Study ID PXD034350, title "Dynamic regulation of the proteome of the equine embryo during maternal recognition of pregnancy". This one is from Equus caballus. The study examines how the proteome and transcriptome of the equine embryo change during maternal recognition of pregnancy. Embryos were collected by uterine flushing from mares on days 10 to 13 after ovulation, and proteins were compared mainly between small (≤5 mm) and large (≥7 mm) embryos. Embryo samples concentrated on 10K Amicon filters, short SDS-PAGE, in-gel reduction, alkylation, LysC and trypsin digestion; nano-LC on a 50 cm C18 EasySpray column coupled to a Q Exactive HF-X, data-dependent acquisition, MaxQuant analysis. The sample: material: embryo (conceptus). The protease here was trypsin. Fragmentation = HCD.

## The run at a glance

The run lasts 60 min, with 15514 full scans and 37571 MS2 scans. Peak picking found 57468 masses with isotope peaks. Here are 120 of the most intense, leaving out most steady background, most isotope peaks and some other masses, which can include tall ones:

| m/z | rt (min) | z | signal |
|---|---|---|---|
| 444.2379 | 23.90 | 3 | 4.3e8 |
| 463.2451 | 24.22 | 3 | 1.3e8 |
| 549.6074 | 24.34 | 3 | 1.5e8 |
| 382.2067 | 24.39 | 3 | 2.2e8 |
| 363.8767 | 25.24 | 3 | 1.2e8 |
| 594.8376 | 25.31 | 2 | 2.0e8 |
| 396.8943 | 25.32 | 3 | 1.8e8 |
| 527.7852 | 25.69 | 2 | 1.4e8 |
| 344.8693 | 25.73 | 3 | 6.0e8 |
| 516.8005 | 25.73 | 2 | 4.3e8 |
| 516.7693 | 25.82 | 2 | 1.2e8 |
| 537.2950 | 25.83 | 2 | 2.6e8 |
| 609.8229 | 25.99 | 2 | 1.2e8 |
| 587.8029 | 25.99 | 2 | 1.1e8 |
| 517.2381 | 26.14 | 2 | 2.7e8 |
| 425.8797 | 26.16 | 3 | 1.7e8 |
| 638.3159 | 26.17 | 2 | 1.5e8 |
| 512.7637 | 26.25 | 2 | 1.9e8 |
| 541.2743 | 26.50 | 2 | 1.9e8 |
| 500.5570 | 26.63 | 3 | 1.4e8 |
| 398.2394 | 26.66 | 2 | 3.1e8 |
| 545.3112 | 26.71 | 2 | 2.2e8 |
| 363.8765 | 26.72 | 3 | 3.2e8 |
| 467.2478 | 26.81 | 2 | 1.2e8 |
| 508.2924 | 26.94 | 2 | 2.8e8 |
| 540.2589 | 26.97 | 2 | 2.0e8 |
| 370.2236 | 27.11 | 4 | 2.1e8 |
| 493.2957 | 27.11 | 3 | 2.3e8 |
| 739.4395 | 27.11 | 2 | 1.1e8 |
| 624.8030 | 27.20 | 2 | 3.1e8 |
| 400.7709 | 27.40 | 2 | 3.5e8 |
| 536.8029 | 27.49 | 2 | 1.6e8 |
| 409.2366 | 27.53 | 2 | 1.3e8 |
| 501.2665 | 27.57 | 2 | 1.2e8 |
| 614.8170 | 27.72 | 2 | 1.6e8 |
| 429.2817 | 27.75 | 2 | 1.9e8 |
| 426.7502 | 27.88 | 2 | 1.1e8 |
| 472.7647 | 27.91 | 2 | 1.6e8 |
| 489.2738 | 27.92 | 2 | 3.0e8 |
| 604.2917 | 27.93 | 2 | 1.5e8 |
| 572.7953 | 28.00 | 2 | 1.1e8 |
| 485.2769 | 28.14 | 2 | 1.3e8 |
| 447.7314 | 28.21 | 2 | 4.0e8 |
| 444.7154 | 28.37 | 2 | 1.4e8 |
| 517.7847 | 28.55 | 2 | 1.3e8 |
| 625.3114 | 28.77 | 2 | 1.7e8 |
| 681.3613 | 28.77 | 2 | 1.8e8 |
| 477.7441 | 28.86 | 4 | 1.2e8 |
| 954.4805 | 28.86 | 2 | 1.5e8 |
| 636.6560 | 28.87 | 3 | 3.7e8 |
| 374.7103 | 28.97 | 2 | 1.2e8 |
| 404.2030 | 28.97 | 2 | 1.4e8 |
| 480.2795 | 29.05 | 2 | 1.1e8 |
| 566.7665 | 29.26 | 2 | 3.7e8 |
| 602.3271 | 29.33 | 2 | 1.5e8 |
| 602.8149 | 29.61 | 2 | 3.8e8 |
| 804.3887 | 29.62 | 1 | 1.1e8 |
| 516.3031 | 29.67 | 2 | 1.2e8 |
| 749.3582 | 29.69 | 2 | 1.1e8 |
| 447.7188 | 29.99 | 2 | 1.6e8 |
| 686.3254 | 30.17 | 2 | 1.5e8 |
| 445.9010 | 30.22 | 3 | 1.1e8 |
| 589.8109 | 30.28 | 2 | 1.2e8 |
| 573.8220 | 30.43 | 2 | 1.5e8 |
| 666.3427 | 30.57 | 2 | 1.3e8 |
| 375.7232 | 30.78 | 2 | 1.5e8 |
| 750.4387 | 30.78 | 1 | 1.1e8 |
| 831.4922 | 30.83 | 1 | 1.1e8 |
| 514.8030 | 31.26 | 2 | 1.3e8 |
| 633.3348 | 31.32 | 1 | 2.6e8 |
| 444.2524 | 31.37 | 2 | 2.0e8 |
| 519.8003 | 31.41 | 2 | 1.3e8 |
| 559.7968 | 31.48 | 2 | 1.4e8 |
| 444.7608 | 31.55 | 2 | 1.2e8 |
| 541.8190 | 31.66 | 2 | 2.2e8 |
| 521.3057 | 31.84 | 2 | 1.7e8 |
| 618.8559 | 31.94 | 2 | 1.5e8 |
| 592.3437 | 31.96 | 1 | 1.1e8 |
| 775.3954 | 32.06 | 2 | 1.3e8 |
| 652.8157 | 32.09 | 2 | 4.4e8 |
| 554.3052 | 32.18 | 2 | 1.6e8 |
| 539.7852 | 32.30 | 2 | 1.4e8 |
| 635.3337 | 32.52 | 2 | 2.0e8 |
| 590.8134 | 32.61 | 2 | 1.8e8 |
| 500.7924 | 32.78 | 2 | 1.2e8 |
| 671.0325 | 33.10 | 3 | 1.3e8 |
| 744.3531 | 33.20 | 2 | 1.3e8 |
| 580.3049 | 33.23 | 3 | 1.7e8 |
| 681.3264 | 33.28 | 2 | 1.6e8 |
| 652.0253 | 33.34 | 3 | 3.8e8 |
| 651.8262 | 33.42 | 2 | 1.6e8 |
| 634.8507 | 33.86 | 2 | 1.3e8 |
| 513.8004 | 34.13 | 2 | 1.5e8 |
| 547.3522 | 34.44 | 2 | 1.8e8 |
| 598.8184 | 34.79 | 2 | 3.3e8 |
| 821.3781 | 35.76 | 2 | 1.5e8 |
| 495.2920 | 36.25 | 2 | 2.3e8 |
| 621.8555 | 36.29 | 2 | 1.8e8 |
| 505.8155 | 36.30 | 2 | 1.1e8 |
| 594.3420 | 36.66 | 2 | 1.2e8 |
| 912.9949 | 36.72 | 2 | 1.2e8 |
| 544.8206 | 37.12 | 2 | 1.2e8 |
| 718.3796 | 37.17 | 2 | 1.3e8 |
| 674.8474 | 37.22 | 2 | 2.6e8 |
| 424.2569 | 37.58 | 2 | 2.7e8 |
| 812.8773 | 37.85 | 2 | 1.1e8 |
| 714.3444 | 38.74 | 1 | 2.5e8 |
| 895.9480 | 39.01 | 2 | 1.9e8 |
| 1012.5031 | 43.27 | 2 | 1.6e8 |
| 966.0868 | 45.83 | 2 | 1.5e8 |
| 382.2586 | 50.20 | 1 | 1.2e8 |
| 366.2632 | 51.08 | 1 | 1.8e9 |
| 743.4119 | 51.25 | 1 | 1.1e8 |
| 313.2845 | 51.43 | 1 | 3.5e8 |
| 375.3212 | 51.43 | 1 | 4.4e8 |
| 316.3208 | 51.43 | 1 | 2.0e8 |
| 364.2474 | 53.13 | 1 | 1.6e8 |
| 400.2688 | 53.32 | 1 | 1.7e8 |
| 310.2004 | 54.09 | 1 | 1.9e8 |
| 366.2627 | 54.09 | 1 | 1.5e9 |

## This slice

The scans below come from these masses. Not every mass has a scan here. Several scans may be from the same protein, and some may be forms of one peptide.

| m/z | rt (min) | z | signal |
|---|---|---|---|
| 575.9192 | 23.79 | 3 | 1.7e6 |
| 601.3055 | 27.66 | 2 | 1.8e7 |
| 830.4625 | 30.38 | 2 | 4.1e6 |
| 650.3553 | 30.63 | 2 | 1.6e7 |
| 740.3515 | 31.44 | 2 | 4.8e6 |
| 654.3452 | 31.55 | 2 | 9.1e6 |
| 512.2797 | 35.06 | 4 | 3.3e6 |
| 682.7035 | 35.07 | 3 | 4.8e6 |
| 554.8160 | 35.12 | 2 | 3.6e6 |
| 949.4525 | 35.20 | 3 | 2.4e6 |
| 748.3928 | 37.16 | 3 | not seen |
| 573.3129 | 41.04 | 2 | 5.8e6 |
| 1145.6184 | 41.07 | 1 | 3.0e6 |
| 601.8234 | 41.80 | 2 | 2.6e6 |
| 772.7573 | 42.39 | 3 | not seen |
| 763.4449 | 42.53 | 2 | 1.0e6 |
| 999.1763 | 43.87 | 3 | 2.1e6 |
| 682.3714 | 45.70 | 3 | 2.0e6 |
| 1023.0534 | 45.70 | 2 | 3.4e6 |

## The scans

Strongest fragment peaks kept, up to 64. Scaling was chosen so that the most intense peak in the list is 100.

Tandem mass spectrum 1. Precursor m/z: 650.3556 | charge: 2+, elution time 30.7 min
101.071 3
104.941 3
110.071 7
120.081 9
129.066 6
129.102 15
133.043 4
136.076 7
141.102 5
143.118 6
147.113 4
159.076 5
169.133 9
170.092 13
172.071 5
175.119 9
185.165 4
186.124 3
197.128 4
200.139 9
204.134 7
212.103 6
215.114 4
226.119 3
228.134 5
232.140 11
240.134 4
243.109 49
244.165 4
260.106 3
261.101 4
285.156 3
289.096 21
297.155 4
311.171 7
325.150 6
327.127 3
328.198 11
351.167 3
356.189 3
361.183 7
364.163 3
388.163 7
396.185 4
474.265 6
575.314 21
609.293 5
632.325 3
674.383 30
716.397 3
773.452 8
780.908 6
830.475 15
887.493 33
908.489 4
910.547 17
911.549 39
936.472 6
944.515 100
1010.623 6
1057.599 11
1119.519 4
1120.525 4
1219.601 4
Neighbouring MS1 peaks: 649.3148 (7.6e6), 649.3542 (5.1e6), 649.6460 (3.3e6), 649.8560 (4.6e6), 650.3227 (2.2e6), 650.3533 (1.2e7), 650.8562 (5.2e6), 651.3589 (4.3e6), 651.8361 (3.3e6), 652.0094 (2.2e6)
Peak assignments:
m/z 175.119: y1
m/z 361.183: y2
m/z 474.265: y3
m/z 575.314: y4
m/z 674.383: y5
m/z 773.452: y6
m/z 830.475: y7
m/z 887.493: y8
m/z 944.515: y9
m/z 1057.599: y10
m/z 129.066: b2
m/z 243.109: b3
m/z 356.189: b4
m/z 396.185: b5-NH3
m/z 609.293: b8-NH3
m/z 101.071: a2
m/z 215.114: a3
m/z 328.198: a4
m/z 172.071: GN internal
m/z 200.139: NL-CO internal
m/z 228.134: NL internal
m/z 285.156: GNL internal
Hits:
#1 AGNLGGGVVTIE[+57.0215]R [leaning]
Source protein: Large ribosomal subunit protein eL22 (RPL22, A0A9L0RBY0), if the peptide is right

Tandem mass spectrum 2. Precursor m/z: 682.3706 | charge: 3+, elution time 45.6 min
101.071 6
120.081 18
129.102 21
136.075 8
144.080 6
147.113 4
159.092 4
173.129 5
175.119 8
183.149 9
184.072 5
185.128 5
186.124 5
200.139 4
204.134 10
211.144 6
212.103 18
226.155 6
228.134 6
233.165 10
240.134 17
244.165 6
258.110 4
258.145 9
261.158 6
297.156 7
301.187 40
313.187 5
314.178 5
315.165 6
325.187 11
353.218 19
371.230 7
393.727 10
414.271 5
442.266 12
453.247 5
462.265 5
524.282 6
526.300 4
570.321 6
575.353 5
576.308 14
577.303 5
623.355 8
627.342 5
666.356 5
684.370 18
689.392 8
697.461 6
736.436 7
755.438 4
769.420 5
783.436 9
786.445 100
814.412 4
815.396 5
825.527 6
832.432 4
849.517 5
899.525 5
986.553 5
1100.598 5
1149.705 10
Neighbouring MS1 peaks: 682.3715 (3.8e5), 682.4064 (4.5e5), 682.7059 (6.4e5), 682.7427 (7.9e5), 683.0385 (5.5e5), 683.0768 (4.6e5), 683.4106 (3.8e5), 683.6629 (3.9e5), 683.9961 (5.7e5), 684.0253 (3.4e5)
Peak assignments:
m/z 175.119: y1
m/z 462.265: y4
m/z 576.308: y5
m/z 689.392: y6
m/z 786.445: y7
m/z 393.727: y7(2+)
m/z 899.525: y8
m/z 986.553: y9
m/z 1100.598: y10
m/z 261.158: b2
m/z 832.432: b7
m/z 769.420: y7-NH3
m/z 814.412: b7-H2O
m/z 815.396: b7-NH3
m/z 233.165: a2
m/z 297.156: NSI-H2O internal
m/z 315.165: NSI internal
m/z 325.187: PLN internal
m/z 101.071: Q immonium
m/z 120.081: F immonium
Hits:
#1 LFQENSILNSLPLNSLSR [confident]
Source protein: Renin receptor (ATP6AP2, A0A9L0TF38)

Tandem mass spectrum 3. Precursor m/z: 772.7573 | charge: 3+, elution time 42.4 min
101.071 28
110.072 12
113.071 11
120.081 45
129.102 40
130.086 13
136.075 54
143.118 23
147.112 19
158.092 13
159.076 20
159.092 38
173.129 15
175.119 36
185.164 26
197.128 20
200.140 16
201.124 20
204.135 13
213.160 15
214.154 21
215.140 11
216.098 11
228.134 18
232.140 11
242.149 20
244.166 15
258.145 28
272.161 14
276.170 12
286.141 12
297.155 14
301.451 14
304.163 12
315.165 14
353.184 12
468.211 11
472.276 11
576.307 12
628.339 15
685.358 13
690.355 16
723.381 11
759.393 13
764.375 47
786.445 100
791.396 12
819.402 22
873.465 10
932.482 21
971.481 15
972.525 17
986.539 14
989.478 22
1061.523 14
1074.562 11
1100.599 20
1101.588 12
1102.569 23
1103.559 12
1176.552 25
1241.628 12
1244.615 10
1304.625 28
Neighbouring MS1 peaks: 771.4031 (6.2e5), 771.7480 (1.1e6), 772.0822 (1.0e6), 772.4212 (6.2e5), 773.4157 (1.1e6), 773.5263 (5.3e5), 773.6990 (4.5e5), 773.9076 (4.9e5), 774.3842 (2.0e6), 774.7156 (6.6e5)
Peak assignments:
m/z 175.119: y1
m/z 576.307: y5
m/z 786.445: y7
m/z 1100.599: y10
m/z 989.478: b8
m/z 1102.569: b9
m/z 158.092: y1-NH3
m/z 1074.562: a9
m/z 297.155: NSI-H2O internal
m/z 315.165: NSI internal
m/z 101.071: Q immonium
m/z 120.081: F immonium
Hits:
#1 NRLFQENSILNSLPLNSLSR via the M+1 peak [leaning]
Source protein: Renin receptor (ATP6AP2, A0A9L0TF38), if the peptide is right

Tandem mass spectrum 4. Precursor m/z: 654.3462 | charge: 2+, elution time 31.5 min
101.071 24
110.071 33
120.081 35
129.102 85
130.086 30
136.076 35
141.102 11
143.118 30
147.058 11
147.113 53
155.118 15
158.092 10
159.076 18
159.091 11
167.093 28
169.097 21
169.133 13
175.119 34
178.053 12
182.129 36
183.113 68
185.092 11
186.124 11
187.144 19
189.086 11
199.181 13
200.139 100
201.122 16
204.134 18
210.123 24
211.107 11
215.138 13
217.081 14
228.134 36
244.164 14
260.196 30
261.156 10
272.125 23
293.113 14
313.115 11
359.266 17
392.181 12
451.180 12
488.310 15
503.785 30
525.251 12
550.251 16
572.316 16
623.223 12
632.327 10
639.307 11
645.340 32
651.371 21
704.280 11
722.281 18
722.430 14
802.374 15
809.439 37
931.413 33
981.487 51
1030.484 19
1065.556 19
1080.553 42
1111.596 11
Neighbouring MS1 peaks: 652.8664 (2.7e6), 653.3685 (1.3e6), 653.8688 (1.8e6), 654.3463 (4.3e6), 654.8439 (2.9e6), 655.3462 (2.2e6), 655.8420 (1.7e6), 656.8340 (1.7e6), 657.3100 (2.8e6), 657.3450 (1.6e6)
Peak assignments:
m/z 147.113: y1
m/z 260.196: y2
m/z 359.266: y3
m/z 488.310: y4
m/z 651.371: y5
m/z 809.439: y7
m/z 981.487: y8
m/z 1080.553: y9
m/z 228.134: b2
m/z 129.102: y1-H2O
m/z 130.086: y1-NH3
m/z 210.123: b2-H2O
m/z 211.107: b2-NH3
m/z 639.307: b6-H2O
m/z 802.374: b7-H2O
m/z 931.413: b8-H2O
m/z 1030.484: b9-H2O
m/z 101.071: a1
m/z 200.139: a2
m/z 645.340: precursor-H2O(2+)
m/z 159.076: SA internal
m/z 272.125: VD[+57.0215] internal
m/z 293.113: YE internal
m/z 392.181: YEV internal
m/z 451.180: SAYE internal
m/z 136.076: Y immonium
Hits:
#1 QVVD[+57.0215]SAYEVIK [fairly confident]
Source protein: L-lactate dehydrogenase (LDHA, A0A9L0S7B8)

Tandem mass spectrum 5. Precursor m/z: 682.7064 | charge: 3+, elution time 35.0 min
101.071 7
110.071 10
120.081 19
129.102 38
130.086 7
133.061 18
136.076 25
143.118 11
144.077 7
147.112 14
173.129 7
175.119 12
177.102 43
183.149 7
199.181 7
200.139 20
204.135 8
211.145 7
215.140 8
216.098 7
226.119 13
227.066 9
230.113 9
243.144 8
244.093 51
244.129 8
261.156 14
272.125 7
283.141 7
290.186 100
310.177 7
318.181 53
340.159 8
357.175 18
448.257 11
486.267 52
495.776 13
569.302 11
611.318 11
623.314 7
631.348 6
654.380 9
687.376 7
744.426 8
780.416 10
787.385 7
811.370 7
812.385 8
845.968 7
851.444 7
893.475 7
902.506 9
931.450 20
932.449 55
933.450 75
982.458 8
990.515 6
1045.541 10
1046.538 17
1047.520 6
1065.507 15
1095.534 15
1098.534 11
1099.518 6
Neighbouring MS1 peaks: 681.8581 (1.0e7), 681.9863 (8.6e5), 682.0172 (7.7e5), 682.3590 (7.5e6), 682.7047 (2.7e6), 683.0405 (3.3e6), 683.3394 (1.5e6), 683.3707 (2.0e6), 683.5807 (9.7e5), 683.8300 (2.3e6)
Peak assignments:
m/z 147.112: y1
m/z 261.156: y2
m/z 486.267: y4
m/z 851.444: y7
m/z 244.093: b2
m/z 357.175: b3
m/z 893.475: b15(2+)
m/z 129.102: y1-H2O
m/z 130.086: y1-NH3
m/z 243.144: y2-H2O
m/z 244.129: y2-NH3
m/z 780.416: y13-NH3(2+)
m/z 227.066: b2-NH3
m/z 216.098: a2
m/z 340.159: PQN internal
m/z 101.071: Q immonium
m/z 110.071: H immonium
Hits:
#1 DQLIQNLLKEEHVPQNK [fairly confident]
Source protein: L-lactate dehydrogenase (LDHA, A0A9L0S7B8)

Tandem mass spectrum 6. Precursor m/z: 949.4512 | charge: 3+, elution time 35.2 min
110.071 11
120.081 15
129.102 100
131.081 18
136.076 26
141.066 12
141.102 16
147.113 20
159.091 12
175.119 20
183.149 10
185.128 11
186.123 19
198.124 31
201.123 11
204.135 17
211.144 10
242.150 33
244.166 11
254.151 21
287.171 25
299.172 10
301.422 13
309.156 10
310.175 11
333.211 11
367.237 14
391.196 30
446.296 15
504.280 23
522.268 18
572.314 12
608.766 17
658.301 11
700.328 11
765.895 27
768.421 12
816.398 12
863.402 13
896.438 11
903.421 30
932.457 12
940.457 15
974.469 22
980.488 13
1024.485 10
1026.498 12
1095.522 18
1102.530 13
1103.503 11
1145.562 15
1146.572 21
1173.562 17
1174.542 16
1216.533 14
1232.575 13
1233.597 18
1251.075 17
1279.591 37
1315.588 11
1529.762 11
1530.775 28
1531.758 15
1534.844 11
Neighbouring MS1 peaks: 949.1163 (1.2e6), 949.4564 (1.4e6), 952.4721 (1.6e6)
Peak assignments:
m/z 175.119: y1
m/z 309.156: y7(2+)
m/z 816.398: y9
m/z 903.421: y10
m/z 974.469: y11
m/z 1102.530: y12
m/z 1173.562: y13
m/z 1531.758: y17
m/z 1216.533: b13
m/z 608.766: b13(2+)
m/z 1315.588: b14
m/z 658.301: b14(2+)
m/z 1251.075: b28-NH3(2+)
m/z 1279.591: b29-NH3(2+)
m/z 129.102: a2
m/z 186.123: a3
m/z 110.071: H immonium
m/z 120.081: F immonium
Hits:
#1 VGGTTHGGGSFEEVLSSAAQASAQSSGGGPR [fairly confident]
Source protein: TPD52 like 1 (TPD52L1, A0A3Q2HFI4)

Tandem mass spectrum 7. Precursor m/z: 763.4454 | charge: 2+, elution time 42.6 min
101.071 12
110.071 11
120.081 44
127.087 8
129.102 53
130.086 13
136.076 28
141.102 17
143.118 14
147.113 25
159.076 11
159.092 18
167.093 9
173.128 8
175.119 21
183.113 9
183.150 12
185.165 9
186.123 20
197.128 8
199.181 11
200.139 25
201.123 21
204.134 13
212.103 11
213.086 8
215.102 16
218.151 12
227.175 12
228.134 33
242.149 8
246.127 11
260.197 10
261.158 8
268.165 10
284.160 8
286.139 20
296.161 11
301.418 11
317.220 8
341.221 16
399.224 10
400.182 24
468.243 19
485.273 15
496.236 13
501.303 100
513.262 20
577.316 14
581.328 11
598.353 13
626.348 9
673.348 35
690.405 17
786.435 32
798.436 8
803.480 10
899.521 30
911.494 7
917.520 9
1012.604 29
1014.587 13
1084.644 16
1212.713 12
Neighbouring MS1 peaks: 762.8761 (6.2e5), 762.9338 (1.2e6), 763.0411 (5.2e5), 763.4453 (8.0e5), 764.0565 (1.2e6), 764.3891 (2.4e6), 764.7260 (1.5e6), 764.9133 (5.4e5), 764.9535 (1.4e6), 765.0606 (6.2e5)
Peak assignments:
m/z 147.113: y1
m/z 260.197: y2
m/z 1084.644: y9
m/z 1212.713: y10
m/z 215.102: b2
m/z 798.436: b7
m/z 577.316: b10(2+)
m/z 690.405: b12(2+)
m/z 129.102: y1-H2O
m/z 130.086: y1-NH3
m/z 598.353: y5-NH3
m/z 296.161: b3-H2O
m/z 101.071: Q immonium
Hits:
#1 [+42.0106]-ATVKDQLIQNLLK [fairly confident]
Source protein: L-lactate dehydrogenase (LDHA, A0A9L0S7B8)

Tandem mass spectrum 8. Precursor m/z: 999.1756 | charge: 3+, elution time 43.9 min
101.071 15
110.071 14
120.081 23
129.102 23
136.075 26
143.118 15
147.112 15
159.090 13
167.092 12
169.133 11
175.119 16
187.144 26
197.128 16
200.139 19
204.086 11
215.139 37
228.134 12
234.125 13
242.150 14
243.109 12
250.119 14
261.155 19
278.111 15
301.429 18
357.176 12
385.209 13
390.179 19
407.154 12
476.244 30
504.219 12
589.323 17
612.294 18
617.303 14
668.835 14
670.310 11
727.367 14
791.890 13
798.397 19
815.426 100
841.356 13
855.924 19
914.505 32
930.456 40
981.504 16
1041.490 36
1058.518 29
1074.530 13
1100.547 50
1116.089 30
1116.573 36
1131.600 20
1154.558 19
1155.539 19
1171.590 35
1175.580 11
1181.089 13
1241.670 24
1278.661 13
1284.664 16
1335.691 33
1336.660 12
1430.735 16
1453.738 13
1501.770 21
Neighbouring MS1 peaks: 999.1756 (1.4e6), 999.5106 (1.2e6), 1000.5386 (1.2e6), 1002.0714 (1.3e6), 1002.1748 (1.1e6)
Peak assignments:
m/z 147.112: y1
m/z 261.155: y2
m/z 476.244: y4
m/z 589.323: y5
m/z 815.426: y7
m/z 930.456: y8
m/z 1058.518: y9
m/z 1171.590: y10
m/z 1284.664: y11
m/z 1154.558: b11
m/z 1453.738: b14
m/z 727.367: b14(2+)
m/z 791.890: b15(2+)
m/z 855.924: b16(2+)
m/z 129.102: y1-H2O
m/z 798.397: y7-NH3
m/z 1041.490: y9-NH3
m/z 612.294: b12-H2O(2+)
m/z 1336.660: b13-H2O
m/z 668.835: b13-H2O(2+)
m/z 143.118: a2
m/z 200.139: VQ-CO internal
m/z 228.134: VQ internal
m/z 242.150: QL internal
m/z 243.109: QN internal
m/z 357.176: VEQ internal
m/z 101.071: Q immonium
m/z 110.071: H immonium
m/z 136.075: Y immonium
Hits:
#1 IGDYVQQHGGVSLVEQLLQDPELSQNK via the M+1 peak [fairly confident]
Source protein: Histidine--tRNA ligase, cytoplasmic (HARS1, F6ZCG4)

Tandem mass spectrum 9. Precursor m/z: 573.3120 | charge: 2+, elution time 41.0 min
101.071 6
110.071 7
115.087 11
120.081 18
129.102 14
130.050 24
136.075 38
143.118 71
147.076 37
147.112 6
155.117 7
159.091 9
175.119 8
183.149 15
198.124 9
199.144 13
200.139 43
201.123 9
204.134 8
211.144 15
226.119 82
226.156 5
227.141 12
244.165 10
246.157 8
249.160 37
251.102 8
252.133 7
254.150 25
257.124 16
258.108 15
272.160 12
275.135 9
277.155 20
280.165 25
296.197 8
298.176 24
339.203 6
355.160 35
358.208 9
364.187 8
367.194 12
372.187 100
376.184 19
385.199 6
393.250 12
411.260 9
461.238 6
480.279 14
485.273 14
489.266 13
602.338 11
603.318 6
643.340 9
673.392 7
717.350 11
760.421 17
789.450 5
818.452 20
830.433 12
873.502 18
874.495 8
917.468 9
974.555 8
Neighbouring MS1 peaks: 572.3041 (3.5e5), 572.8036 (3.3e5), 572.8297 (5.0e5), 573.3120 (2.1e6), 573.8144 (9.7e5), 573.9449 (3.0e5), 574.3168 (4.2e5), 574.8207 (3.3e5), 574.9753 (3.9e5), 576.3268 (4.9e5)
Peak assignments:
m/z 147.076: y1
m/z 275.135: y2
m/z 372.187: y3
m/z 485.273: y4
m/z 277.155: b2
m/z 364.187: b3
m/z 461.238: b4
m/z 130.050: y1-NH3
m/z 257.124: y2-H2O
m/z 258.108: y2-NH3
m/z 355.160: y3-NH3
m/z 643.340: b6-H2O
m/z 249.160: a2
m/z 280.165: SPL-H2O internal
m/z 298.176: SPL internal
m/z 339.203: LPQ internal
m/z 411.260: PLSL internal
m/z 101.071: Q immonium
m/z 136.075: Y immonium
Hits:
#1 IYSPLSLPQQ [confident]
Source protein: ATP synthase F(0) complex subunit 8 (MT-ATP8, P48663)

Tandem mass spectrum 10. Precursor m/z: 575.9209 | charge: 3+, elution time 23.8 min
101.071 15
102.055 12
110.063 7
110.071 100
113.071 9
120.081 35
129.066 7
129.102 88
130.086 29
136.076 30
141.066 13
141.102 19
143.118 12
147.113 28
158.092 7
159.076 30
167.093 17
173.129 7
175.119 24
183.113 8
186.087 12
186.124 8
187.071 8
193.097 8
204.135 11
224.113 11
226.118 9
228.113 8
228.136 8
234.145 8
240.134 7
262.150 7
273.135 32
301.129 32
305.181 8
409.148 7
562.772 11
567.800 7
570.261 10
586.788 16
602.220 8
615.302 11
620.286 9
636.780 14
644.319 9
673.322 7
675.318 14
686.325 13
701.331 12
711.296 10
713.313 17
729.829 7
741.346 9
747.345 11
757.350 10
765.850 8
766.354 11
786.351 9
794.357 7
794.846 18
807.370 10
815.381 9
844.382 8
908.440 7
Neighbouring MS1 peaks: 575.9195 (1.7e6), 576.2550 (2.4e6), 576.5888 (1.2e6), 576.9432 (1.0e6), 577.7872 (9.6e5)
Peak assignments:
m/z 147.113: y1
m/z 234.145: y2
m/z 305.181: y3
m/z 562.772: y9(2+)
m/z 620.286: y10(2+)
m/z 713.313: y12(2+)
m/z 794.846: y13(2+)
m/z 301.129: b2
m/z 602.220: b5
m/z 711.296: b11(2+)
m/z 129.102: y1-H2O
m/z 130.086: y1-NH3
m/z 273.135: a2
m/z 101.071: Q immonium
m/z 102.055: E immonium
m/z 110.071: H immonium
m/z 120.081: F immonium
m/z 136.076: Y immonium
Hits:
#1 HYGEDSEQFRD[+57.0215]ASK [doubtful]
#2 HYGEDSE[+57.0215]QFRDASK [doubtful]
Positional isomers that this scan does not fully resolve.
Source protein: Renin receptor (ATP6AP2, A0A9L0TF38), if the peptide is right

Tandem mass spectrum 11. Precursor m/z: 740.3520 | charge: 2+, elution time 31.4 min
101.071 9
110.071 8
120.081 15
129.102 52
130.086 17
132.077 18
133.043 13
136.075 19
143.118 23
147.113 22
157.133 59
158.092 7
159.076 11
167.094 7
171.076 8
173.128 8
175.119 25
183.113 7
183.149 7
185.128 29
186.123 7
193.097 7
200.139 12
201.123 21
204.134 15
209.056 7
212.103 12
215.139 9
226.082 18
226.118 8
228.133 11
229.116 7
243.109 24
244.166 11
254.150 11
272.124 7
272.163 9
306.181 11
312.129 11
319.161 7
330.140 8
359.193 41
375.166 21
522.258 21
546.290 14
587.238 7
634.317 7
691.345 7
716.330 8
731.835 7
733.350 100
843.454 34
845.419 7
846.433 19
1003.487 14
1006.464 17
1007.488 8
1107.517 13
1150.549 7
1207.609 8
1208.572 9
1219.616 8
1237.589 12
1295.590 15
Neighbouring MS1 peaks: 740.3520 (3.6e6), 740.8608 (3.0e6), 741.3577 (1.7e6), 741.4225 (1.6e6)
Peak assignments:
m/z 147.113: y1
m/z 359.193: y3
m/z 522.258: y4
m/z 733.350: y6
m/z 846.433: y7
m/z 1006.464: y8
m/z 1107.517: y9
m/z 1208.572: y10
m/z 1295.590: y11
m/z 185.128: b2
m/z 272.163: b3
m/z 129.102: y1-H2O
m/z 130.086: y1-NH3
m/z 716.330: y6-NH3
m/z 254.150: b3-H2O
m/z 157.133: a2
m/z 244.166: a3
m/z 173.128: IS-CO internal
m/z 183.113: IS-H2O internal
m/z 201.123: IS internal
m/z 212.103: PN internal
m/z 375.166: PNY internal
m/z 133.043: C(cam) immonium
m/z 136.075: Y immonium
Hits:
#1 AISTTC[+57.0215]IPNYPDK [fairly confident]
Source protein: Phosducin-like protein 3 (PDCL3, A0A3Q2GUB0)

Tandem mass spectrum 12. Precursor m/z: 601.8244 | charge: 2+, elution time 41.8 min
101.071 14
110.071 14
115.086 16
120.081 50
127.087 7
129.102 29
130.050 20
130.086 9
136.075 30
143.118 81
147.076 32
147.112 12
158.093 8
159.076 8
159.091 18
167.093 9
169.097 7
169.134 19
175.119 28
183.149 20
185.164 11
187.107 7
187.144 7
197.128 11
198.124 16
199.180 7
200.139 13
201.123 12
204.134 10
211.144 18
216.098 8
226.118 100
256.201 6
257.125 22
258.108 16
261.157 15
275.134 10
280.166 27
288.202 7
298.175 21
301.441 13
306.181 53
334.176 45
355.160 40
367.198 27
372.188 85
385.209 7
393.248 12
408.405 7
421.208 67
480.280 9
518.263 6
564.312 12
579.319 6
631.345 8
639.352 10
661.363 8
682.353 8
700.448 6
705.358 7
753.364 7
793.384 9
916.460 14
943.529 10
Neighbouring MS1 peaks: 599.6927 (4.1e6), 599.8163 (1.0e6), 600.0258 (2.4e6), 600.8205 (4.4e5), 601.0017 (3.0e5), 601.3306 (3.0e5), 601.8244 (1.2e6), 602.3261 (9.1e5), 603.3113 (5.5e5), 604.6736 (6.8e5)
Relative to scan 9, this peptide measures about 57.02 Da heavier. The peaks in common include that scan's y1, y2 and y3. Shifted by that mass: scan 9's b2 to 334.176, b3 to 421.208, b4 to 518.263.
Peak assignments:
m/z 147.076: y1
m/z 275.134: y2
m/z 372.188: y3
m/z 334.176: b2
m/z 421.208: b3
m/z 518.263: b4
m/z 631.345: b5
m/z 130.050: y1-NH3
m/z 257.125: y2-H2O
m/z 258.108: y2-NH3
m/z 355.160: y3-NH3
m/z 143.118: a1
m/z 306.181: a2
m/z 280.166: SPL-H2O internal
m/z 298.175: SPL internal
m/z 385.209: SPLS internal
m/z 101.071: Q immonium
m/z 136.075: Y immonium
Hits:
#1 [+57.0215]-IYSPLSLPQQ [leaning]
Source protein: ATP synthase F(0) complex subunit 8 (MT-ATP8, P48663), if the peptide is right

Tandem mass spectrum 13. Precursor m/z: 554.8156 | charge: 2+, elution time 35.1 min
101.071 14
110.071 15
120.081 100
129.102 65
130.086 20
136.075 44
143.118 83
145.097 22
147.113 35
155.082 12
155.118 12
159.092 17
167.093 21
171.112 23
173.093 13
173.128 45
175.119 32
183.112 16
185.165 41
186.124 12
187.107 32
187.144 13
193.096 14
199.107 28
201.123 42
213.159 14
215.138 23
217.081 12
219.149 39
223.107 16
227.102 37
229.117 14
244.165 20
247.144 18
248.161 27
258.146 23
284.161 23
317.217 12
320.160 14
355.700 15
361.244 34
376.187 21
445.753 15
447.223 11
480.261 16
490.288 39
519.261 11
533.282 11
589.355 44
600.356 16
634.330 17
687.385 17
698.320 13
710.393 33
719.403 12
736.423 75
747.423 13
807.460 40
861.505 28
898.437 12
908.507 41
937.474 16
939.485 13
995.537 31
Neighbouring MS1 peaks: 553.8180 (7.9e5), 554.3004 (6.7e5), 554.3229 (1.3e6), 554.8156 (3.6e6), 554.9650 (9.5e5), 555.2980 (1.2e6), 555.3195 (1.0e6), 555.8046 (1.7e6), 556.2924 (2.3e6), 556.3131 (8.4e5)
Peak assignments:
m/z 147.113: y1
m/z 248.161: y2
m/z 361.244: y3
m/z 490.288: y4
m/z 589.355: y5
m/z 736.423: y6
m/z 807.460: y7
m/z 908.507: y8
m/z 995.537: y9
m/z 201.123: b2
m/z 129.102: y1-H2O
m/z 130.086: y1-NH3
m/z 719.403: y6-NH3
m/z 445.753: y8-H2O(2+)
m/z 183.112: b2-H2O
m/z 284.161: b3-H2O
m/z 173.128: a2
m/z 320.160: TAF internal
m/z 376.187: FVE internal
m/z 447.223: AFVE internal
m/z 120.081: F immonium
Hits:
#1 LSTAFVELTK [confident]
Source protein: Phosphoacetylglucosamine mutase (PGM3, A0A9L0T763)

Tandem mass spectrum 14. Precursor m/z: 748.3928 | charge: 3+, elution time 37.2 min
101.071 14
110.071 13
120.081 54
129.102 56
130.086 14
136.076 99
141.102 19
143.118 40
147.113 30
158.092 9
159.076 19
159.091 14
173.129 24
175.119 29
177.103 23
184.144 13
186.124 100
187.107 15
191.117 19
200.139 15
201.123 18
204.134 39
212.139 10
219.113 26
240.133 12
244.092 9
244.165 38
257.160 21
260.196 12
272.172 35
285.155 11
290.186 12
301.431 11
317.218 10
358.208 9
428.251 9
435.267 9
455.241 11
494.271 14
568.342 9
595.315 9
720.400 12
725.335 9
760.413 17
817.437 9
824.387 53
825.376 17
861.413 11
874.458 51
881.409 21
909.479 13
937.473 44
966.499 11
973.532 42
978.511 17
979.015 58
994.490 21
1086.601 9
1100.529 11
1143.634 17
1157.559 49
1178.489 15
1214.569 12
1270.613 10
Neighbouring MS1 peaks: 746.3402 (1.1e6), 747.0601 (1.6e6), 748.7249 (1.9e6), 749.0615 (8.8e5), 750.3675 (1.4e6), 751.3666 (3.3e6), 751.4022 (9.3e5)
Peak assignments:
m/z 147.113: y1
m/z 260.196: y2
m/z 760.413: y6
m/z 874.458: y7
m/z 973.532: y8
m/z 1086.601: y9
m/z 1143.634: y10
m/z 494.271: b5
m/z 595.315: b6
m/z 824.387: b9
m/z 937.473: b10
m/z 1100.529: b11
m/z 1157.559: b12
m/z 130.086: y1-NH3
m/z 129.102: a2
m/z 909.479: a10
m/z 428.251: NSLI internal
m/z 110.071: H immonium
m/z 136.076: Y immonium
Hits:
#1 VGSHITGGDIYGIVNE[+57.0215]NSLIK [leaning]
Source protein: V-type proton ATPase catalytic subunit A (ATP6V1A, F6YBT5), if the peptide is right

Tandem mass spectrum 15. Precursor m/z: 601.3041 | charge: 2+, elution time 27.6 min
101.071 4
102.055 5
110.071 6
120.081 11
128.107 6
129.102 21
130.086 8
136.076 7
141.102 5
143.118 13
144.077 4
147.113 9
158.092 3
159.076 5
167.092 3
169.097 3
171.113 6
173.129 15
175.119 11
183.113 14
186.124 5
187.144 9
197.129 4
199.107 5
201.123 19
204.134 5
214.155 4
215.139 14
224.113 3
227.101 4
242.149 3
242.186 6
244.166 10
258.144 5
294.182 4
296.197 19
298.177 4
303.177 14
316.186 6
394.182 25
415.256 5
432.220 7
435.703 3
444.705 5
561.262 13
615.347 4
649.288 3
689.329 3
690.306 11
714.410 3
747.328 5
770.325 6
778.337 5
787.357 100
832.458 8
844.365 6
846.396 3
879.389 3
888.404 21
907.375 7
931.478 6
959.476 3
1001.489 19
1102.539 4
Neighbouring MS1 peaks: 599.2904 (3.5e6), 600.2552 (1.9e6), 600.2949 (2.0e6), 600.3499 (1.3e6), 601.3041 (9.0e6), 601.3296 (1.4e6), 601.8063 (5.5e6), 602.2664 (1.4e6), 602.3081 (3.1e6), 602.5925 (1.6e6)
Peak assignments:
m/z 175.119: y1
m/z 432.220: y3
m/z 561.262: y4
m/z 690.306: y5
m/z 787.357: y6
m/z 394.182: y6(2+)
m/z 888.404: y7
m/z 444.705: y7(2+)
m/z 1001.489: y8
m/z 1102.539: y9
m/z 201.123: b2
m/z 415.256: b4
m/z 158.092: y1-NH3
m/z 770.325: y6-NH3
m/z 435.703: y7-H2O(2+)
m/z 183.113: b2-H2O
m/z 296.197: b3-H2O
m/z 173.129: a2
m/z 171.113: TP-CO internal
m/z 187.144: TL-CO internal
m/z 197.129: TL-H2O internal
m/z 199.107: TP internal
m/z 215.139: TL internal
m/z 227.101: PE internal
m/z 298.177: TLT-H2O internal
m/z 316.186: TLT internal
m/z 102.055: E immonium
Hits:
#1 VTLTPEEE[+57.0215]AR [tentative]
Source protein: L-lactate dehydrogenase (LDHA, A0A9L0S7B8), if the peptide is right

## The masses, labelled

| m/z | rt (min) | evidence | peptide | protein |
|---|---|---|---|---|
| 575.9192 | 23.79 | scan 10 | HYGEDSEQFRD[+57.0215]ASK (only a guess) | ATP6AP2, if the peptide is right |
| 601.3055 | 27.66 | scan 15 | VTLTPEEE[+57.0215]AR (only a guess) | LDHA, if the peptide is right |
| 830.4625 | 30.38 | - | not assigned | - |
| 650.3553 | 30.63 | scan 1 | AGNLGGGVVTIE[+57.0215]R (uncertain) | RPL22, if the peptide is right |
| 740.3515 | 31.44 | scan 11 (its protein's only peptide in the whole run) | AISTTC[+57.0215]IPNYPDK | PDCL3 (rests on one peptide) |
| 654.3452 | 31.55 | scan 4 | QVVD[+57.0215]SAYEVIK | LDHA |
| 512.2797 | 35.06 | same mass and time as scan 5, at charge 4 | DQLIQNLLKEEHVPQNK | LDHA |
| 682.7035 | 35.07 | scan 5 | DQLIQNLLKEEHVPQNK | LDHA |
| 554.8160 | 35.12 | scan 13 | LSTAFVELTK | PGM3 |
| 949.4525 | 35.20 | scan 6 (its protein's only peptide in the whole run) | VGGTTHGGGSFEEVLSSAAQASAQSSGGGPR | TPD52L1 (rests on one peptide) |
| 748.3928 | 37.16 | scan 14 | VGSHITGGDIYGIVNE[+57.0215]NSLIK (uncertain) | ATP6V1A, if the peptide is right |
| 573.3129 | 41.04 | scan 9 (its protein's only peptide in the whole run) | IYSPLSLPQQ | MT-ATP8 (rests on one peptide) |
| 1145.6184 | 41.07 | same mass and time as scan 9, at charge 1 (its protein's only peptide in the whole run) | IYSPLSLPQQ | MT-ATP8 (rests on one peptide) |
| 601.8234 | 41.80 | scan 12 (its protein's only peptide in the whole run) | [+57.0215]-IYSPLSLPQQ (uncertain) | MT-ATP8, if the peptide is right (rests on one peptide) |
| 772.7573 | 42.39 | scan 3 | NRLFQENSILNSLPLNSLSR via the M+1 peak (uncertain) | ATP6AP2, if the peptide is right |
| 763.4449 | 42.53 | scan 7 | [+42.0106]-ATVKDQLIQNLLK | LDHA |
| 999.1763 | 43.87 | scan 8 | IGDYVQQHGGVSLVEQLLQDPELSQNK via the M+1 peak | HARS1 |
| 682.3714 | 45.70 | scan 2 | LFQENSILNSLPLNSLSR | ATP6AP2 |
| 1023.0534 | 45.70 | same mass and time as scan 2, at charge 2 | LFQENSILNSLPLNSLSR | ATP6AP2 |

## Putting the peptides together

- Scans 4, 5 and 7: 3 peptides of L-lactate dehydrogenase (LDHA, A0A9L0S7B8). These scans cover residues 96-116 and 327-337 of its 426 residues. Scan 15 may belong here too.